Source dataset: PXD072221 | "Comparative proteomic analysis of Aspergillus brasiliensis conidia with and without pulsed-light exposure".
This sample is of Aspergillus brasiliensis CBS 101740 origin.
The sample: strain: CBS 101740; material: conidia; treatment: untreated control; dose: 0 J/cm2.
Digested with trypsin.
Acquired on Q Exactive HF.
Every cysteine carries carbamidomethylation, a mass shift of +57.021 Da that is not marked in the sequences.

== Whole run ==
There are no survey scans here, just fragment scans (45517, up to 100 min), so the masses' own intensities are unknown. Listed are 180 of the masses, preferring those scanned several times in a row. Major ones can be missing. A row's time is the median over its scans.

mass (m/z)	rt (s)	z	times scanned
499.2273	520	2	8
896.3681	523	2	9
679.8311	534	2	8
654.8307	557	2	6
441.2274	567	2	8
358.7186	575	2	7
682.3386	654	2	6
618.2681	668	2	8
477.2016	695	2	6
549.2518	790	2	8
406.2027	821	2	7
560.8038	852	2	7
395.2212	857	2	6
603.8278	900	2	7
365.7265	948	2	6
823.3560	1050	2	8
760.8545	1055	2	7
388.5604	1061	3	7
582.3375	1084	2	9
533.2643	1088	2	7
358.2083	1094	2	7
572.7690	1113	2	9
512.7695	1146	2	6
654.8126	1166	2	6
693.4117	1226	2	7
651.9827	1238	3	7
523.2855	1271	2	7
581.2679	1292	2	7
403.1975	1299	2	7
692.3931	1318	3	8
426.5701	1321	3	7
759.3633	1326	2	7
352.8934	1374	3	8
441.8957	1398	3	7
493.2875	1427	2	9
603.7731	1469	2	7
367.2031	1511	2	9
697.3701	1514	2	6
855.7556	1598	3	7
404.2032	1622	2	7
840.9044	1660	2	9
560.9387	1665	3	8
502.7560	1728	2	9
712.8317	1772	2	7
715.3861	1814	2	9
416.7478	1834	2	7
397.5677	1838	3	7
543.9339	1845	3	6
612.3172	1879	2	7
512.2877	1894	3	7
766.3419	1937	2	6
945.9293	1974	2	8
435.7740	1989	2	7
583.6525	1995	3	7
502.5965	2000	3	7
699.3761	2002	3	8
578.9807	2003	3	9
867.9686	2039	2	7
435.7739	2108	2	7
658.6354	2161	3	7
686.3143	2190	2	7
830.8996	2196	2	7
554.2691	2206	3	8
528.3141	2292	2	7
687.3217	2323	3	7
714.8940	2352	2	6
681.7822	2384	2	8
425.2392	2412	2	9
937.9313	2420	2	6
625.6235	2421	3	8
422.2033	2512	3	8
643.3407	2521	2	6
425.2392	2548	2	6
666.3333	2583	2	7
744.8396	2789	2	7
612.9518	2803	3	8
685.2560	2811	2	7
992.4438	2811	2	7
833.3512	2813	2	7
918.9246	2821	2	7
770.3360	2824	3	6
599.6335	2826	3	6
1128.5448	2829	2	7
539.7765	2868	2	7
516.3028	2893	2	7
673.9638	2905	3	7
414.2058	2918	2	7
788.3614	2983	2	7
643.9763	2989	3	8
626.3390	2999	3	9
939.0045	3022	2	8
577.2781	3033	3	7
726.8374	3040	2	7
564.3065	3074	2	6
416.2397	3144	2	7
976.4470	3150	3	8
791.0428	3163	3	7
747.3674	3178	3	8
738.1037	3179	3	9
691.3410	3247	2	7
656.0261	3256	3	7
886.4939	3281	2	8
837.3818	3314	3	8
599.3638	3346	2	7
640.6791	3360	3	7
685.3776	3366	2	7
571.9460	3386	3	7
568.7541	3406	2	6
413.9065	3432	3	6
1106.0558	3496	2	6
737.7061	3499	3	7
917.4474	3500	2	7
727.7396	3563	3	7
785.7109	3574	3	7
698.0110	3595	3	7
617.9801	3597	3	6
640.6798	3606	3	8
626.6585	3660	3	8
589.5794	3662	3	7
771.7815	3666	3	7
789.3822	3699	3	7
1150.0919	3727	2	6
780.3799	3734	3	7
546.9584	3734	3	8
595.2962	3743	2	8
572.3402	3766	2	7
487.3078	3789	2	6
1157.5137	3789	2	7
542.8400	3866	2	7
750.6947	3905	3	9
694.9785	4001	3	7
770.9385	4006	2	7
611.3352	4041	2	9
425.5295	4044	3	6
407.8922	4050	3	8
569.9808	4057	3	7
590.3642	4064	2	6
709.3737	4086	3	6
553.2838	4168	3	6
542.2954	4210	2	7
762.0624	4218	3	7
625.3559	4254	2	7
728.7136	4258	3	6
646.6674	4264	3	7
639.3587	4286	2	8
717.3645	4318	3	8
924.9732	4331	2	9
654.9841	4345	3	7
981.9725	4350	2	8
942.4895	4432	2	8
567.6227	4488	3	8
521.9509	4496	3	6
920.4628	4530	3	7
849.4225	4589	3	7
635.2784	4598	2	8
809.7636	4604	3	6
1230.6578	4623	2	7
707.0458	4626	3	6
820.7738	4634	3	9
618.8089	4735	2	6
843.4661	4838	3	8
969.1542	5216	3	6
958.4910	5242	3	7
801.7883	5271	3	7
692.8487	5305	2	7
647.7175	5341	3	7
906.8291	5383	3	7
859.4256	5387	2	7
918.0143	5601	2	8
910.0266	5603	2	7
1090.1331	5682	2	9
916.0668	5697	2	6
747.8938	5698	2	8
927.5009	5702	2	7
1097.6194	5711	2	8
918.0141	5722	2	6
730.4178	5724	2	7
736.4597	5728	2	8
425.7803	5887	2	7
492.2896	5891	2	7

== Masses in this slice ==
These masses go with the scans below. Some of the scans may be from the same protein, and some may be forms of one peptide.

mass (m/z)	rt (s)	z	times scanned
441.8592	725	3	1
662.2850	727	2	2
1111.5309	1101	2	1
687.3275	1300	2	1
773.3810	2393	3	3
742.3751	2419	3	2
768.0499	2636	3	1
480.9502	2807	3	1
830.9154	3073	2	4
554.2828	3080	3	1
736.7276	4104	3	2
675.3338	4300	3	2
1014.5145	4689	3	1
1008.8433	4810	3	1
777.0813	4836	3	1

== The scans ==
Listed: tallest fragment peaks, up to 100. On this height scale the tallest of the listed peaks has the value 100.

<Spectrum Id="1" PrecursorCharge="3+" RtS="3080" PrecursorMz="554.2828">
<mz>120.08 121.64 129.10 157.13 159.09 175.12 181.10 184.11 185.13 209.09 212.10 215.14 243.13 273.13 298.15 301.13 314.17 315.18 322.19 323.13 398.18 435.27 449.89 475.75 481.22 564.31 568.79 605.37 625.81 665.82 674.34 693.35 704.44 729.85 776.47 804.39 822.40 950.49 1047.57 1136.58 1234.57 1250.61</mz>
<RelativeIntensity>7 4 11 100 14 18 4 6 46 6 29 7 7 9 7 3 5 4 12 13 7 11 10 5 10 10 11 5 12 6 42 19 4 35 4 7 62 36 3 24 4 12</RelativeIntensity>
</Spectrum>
Assignment: ALEPNWKEEEIFR
Estimated probability: 99%
From: Glucose-6-phosphate 1-dehydrogenase (ASPBRDRAFT_37954, A0A1L9UVB2)
Annotated peaks:
157.13 → a2
822.40 → y6
185.13 → b2
674.34 → y10++
950.49 → y7
729.85 → y11-H2O++
212.10 → int(PN)
1136.58 → y8
693.35 → y5
175.12 → y1
159.09 → immonium W
322.19 → y2
625.81 → y9++
1250.61 → y9
435.27 → y3
568.79 → y8++
564.31 → y4
449.89 → y10+++
273.13 → int(NW-CO)
243.13 → int(LE)
120.08 → immonium F
398.18 → int(PNW)
804.39 → y6-H2O
215.14 → int(LE-CO)
184.11 → int(PN-CO)
665.82 → y10-NH3++
314.17 → b3
475.75 → y7++
315.18 → int(WK)
301.13 → int(NW)

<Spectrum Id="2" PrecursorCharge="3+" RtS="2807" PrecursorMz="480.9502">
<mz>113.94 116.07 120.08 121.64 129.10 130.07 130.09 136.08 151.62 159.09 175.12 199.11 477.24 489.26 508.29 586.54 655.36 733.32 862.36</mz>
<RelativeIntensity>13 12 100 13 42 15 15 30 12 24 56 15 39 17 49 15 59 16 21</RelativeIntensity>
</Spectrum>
Assignment: KKTFPALFGLYR
Estimated probability: 90%
From: Glucose-6-phosphate 1-dehydrogenase (ASPBRDRAFT_37954, A0A1L9UVB2)
Annotated peaks:
120.08 → immonium F
655.36 → y5
175.12 → y1
508.29 → y4
129.10 → b2++
136.08 → immonium Y

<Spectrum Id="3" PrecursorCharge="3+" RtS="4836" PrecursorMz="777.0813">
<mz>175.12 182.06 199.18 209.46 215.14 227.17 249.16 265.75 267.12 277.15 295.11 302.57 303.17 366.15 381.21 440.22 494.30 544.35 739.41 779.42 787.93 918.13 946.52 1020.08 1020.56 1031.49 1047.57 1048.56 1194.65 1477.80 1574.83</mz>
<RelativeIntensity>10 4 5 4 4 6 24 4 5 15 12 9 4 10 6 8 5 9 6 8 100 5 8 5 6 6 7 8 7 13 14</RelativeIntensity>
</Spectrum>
Assignment: IYYMALPPSVFTTVSDQLKR
Estimated probability: 90%
From: Glucose-6-phosphate 1-dehydrogenase (ASPBRDRAFT_37954, A0A1L9UVB2)
Annotated peaks:
787.93 → y14++
249.16 → a2
277.15 → b2
1477.80 → y13
295.11 → int(YM)
366.15 → int(YMA)
175.12 → y1
544.35 → y4
440.22 → b3
779.42 → y14-NH3++
1047.57 → y9
1194.65 → y10
739.41 → y13++
381.21 → int(PPSV)

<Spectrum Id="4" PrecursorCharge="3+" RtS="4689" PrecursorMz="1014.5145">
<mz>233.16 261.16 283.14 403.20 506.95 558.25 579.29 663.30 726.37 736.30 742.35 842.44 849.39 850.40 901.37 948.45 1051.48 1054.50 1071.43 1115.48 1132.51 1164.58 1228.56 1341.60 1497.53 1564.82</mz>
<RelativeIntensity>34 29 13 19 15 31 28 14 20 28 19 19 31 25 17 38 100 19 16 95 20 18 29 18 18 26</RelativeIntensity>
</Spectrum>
Assignment: IFTPLLHYLDDNKEIIPM[Oxidation]EYPYGSR picked at isotope +1
Estimated probability: 55%
From: Glucose-6-phosphate 1-dehydrogenase (ASPBRDRAFT_37954, A0A1L9UVB2), if the peptide is right
Annotated peaks:
1051.48 → y9-CH4SO
1115.48 → y9
233.16 → a2
558.25 → y9++
1228.56 → y10
261.16 → b2
579.29 → y5
742.35 → y6

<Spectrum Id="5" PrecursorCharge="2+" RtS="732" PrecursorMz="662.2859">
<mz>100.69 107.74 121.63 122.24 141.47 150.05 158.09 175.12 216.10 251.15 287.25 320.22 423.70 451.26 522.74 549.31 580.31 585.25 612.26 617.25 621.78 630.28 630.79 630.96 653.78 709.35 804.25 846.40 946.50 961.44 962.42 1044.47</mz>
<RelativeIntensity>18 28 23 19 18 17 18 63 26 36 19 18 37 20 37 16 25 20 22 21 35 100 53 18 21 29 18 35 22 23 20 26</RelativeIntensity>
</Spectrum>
Assignment: TNM[Oxidation]DHEEYLR
Estimated probability: 99%
From: Glucose-6-phosphate 1-dehydrogenase (ASPBRDRAFT_37954, A0A1L9UVB2)
Annotated peaks:
175.12 → y1
423.70 → y6++
846.40 → y6
709.35 → y5
1044.47 → y8-CH4SO
216.10 → b2
580.31 → y4
961.44 → y7
451.26 → y3
158.09 → y1-NH3

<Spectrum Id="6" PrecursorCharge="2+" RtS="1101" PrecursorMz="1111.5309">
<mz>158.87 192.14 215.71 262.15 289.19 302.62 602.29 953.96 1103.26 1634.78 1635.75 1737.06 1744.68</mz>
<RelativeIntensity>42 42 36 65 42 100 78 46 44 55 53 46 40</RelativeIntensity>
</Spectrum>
Assignment: SLDGSKPAYKEDETVPQDSR
Estimated probability: 60%
From: Glucose-6-phosphate 1-dehydrogenase (ASPBRDRAFT_37954, A0A1L9UVB2), if the peptide is right
Annotated peaks:
602.29 → y5
262.15 → y2
1634.78 → y14
953.96 → y17++

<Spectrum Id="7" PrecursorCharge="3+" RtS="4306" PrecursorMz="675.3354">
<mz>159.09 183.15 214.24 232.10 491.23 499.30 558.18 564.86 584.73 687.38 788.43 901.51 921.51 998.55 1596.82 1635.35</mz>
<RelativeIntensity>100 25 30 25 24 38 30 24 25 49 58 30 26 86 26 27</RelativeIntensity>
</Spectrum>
Assignment: FSDAAGYQWPLTSTPNRL
Estimated probability: 90%
From: Glucose-6-phosphate 1-dehydrogenase (ASPBRDRAFT_37954, A0A1L9UVB2)
Annotated peaks:
159.09 → immonium W
998.55 → y9
687.38 → y6
499.30 → y4
901.51 → y8

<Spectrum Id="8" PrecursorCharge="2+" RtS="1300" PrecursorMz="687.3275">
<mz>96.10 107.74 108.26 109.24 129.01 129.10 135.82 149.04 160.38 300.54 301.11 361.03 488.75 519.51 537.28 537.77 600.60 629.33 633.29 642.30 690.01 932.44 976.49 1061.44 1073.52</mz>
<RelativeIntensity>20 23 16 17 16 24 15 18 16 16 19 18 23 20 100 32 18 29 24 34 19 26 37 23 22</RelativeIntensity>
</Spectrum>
Assignment: DANPPSYGSAAPAR
Estimated probability: 60%
From: RRM domain-containing protein (ASPBRDRAFT_42099, A0A1L9UL50), if the peptide is right
Annotated peaks:
537.28 → y11++
976.49 → y10
629.33 → y7
488.75 → y10++
1073.52 → y11
301.11 → b3

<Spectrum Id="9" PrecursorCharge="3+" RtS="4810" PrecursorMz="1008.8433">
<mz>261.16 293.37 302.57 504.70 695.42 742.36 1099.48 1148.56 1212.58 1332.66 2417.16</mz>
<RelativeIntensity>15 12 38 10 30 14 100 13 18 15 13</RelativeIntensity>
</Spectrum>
Assignment: IFTPLLHYLDDNKEIIPMEYPYGSR
Estimated probability: 60%
From: Glucose-6-phosphate 1-dehydrogenase (ASPBRDRAFT_37954, A0A1L9UVB2), if the peptide is right
Annotated peaks:
1099.48 → y9
1212.58 → y10
261.16 → b2
742.36 → y6

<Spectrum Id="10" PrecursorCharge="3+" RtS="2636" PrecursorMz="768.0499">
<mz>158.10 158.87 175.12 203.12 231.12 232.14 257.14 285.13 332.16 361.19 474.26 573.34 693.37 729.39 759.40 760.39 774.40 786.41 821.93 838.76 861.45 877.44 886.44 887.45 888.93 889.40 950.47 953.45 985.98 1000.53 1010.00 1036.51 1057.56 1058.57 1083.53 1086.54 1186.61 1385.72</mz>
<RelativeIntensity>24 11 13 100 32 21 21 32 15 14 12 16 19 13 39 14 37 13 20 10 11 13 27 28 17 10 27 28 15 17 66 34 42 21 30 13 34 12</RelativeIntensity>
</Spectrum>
Assignment: MVTAEQADAAKEGLQGEVIEGR
Estimated probability: 99%
From: RRM domain-containing protein (ASPBRDRAFT_42099, A0A1L9UL50)
Annotated peaks:
203.12 → a2
1057.56 → y10
759.40 → y7
1186.61 → y11
1036.51 → y20++
231.12 → b2
887.45 → y8
950.47 → y18++
232.14 → y2
821.93 → y16++
693.37 → y13++
1000.53 → y9
573.34 → y5
985.98 → y19++
332.16 → b3
361.19 → y3
786.41 → y15++
877.44 → y17-NH3++
175.12 → y1
474.26 → y4
1385.72 → y13

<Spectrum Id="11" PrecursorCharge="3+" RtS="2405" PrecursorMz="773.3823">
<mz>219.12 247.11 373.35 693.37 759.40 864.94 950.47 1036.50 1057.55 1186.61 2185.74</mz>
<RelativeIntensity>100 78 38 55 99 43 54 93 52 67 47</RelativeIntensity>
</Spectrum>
Against scan 10, the neutral mass is about 16.00 Da heavier. Recurring here: scan 10's y7, y11, y13++ and y18++. Moved by the same mass: that scan's b2 to 247.11.
Assignment: M[Oxidation]VTAEQADAAKEGLQGEVIEGR
Estimated probability: 90%
From: RRM domain-containing protein (ASPBRDRAFT_42099, A0A1L9UL50)
Annotated peaks:
219.12 → a2
759.40 → y7
247.11 → b2
1186.61 → y11
693.37 → y13++
950.47 → y18++

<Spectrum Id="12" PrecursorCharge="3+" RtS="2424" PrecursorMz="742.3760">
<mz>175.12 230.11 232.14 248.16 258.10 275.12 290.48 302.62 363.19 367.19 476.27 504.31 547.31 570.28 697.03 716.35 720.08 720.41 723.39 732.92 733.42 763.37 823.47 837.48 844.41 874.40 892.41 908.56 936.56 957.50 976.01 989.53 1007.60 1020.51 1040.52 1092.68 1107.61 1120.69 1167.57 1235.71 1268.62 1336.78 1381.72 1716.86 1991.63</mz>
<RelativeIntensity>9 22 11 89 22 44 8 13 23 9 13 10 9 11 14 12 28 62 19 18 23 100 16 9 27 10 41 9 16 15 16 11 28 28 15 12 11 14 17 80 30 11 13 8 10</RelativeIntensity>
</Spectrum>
Assignment: HHIDNVQITFKEPFGTEGR
Estimated probability: 99%
From: Glucose-6-phosphate 1-dehydrogenase (ASPBRDRAFT_37954, A0A1L9UVB2)
Annotated peaks:
763.37 → y7
275.12 → b2
892.41 → y8
1268.62 → y11
1020.51 → y9
844.41 → b7
1167.57 → y10
976.01 → y17++
957.50 → b8
1040.52 → b9-H2O
1381.72 → y12
716.35 → b6
232.14 → y2
874.40 → y8-H2O
175.12 → y1

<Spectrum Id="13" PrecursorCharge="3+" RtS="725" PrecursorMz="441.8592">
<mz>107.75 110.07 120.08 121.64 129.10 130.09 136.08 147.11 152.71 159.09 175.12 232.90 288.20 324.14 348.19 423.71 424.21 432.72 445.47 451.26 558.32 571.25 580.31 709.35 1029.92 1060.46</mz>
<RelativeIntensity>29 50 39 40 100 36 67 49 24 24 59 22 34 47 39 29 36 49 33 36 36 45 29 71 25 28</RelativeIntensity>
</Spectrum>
The same neutral mass as scan 5, at another charge and at about the same time. Shared peaks include scan 5's y1, y3, y4, y5 and y6++.
Assignment: TNM[Oxidation]DHEEYLR
Estimated probability: 99%
From: Glucose-6-phosphate 1-dehydrogenase (ASPBRDRAFT_37954, A0A1L9UVB2)
Annotated peaks:
709.35 → y5
136.08 → immonium Y
175.12 → y1
110.07 → immonium H
451.26 → y3
288.20 → y2
580.31 → y4
423.71 → y6++

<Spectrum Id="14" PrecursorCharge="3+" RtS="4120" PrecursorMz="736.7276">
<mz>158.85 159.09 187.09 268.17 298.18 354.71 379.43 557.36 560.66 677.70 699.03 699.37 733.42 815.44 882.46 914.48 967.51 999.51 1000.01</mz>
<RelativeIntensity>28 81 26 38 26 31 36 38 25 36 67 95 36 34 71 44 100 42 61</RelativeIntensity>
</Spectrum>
Assignment: LPGLSM[Oxidation]QTVVTELDLTYRR
Estimated probability: 90%
From: Glucose-6-phosphate 1-dehydrogenase (ASPBRDRAFT_37954, A0A1L9UVB2)
Annotated peaks:
967.51 → y17-CH4SO++
699.37 → y18+++ M+1
882.46 → y15-CH4SO++
699.03 → y18+++
1000.01 → y17++ M+1
914.48 → y15++
999.51 → y17++
268.17 → b3
733.42 → y12++
354.71 → y5++

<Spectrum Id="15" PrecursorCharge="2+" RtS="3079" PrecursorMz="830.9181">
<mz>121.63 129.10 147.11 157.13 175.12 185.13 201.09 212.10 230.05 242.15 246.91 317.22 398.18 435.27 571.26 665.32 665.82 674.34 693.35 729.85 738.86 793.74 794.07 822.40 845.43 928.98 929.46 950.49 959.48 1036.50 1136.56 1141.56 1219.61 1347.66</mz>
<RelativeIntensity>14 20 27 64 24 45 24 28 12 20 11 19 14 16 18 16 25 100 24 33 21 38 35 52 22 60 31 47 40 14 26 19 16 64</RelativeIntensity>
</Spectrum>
The same neutral mass as scan 1, in a different charge state and at about the same time. Recurring here: scan 1's b2, y1, y3, y5, y6, y7, y8 and y10++.
Assignment: ALEPNWKEEEIFR
Estimated probability: 99%
From: Glucose-6-phosphate 1-dehydrogenase (ASPBRDRAFT_37954, A0A1L9UVB2)
Annotated peaks:
674.34 → y10++
157.13 → a2
1347.66 → y10
822.40 → y6
950.49 → y7
185.13 → b2
729.85 → y11-H2O++
212.10 → int(PN)
1136.56 → y8
665.82 → y10-NH3++
175.12 → y1
693.35 → y5
738.86 → y11++
665.32 → y10-H2O++
435.27 → y3
398.18 → int(PNW)

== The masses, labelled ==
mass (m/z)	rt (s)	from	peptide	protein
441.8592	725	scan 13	TNM[Oxidation]DHEEYLR	Glucose-6-phosphate 1-dehydrogenase (A0A1L9UVB2)
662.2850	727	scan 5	TNM[Oxidation]DHEEYLR	Glucose-6-phosphate 1-dehydrogenase (A0A1L9UVB2)
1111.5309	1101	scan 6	SLDGSKPAYKEDETVPQDSR (uncertain)	Glucose-6-phosphate 1-dehydrogenase (A0A1L9UVB2), if the peptide is right
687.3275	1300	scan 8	DANPPSYGSAAPAR (uncertain)	RRM domain-containing protein (A0A1L9UL50), if the peptide is right
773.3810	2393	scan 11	M[Oxidation]VTAEQADAAKEGLQGEVIEGR	RRM domain-containing protein (A0A1L9UL50)
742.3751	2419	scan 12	HHIDNVQITFKEPFGTEGR	Glucose-6-phosphate 1-dehydrogenase (A0A1L9UVB2)
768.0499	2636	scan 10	MVTAEQADAAKEGLQGEVIEGR	RRM domain-containing protein (A0A1L9UL50)
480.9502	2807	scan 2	KKTFPALFGLYR	Glucose-6-phosphate 1-dehydrogenase (A0A1L9UVB2)
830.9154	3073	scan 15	ALEPNWKEEEIFR	Glucose-6-phosphate 1-dehydrogenase (A0A1L9UVB2)
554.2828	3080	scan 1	ALEPNWKEEEIFR	Glucose-6-phosphate 1-dehydrogenase (A0A1L9UVB2)
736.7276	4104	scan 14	LPGLSM[Oxidation]QTVVTELDLTYRR	Glucose-6-phosphate 1-dehydrogenase (A0A1L9UVB2)
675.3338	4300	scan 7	FSDAAGYQWPLTSTPNRL	Glucose-6-phosphate 1-dehydrogenase (A0A1L9UVB2)
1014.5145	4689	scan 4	IFTPLLHYLDDNKEIIPM[Oxidation]EYPYGSR picked at isotope +1 (uncertain)	Glucose-6-phosphate 1-dehydrogenase (A0A1L9UVB2), if the peptide is right
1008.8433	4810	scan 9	IFTPLLHYLDDNKEIIPMEYPYGSR (uncertain)	Glucose-6-phosphate 1-dehydrogenase (A0A1L9UVB2), if the peptide is right
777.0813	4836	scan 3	IYYMALPPSVFTTVSDQLKR	Glucose-6-phosphate 1-dehydrogenase (A0A1L9UVB2)

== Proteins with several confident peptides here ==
- Scans 1, 2, 3, 5, 7, 12, 13, 14 and 15: 7 peptides of Glucose-6-phosphate 1-dehydrogenase (ASPBRDRAFT_37954, A0A1L9UVB2). These scans cover residues 21-32, 48-57, 114-133, 163-175, 205-223, 381-399 and 477-494 of its 494 residues. Scans 4, 6 and 9 may belong here too.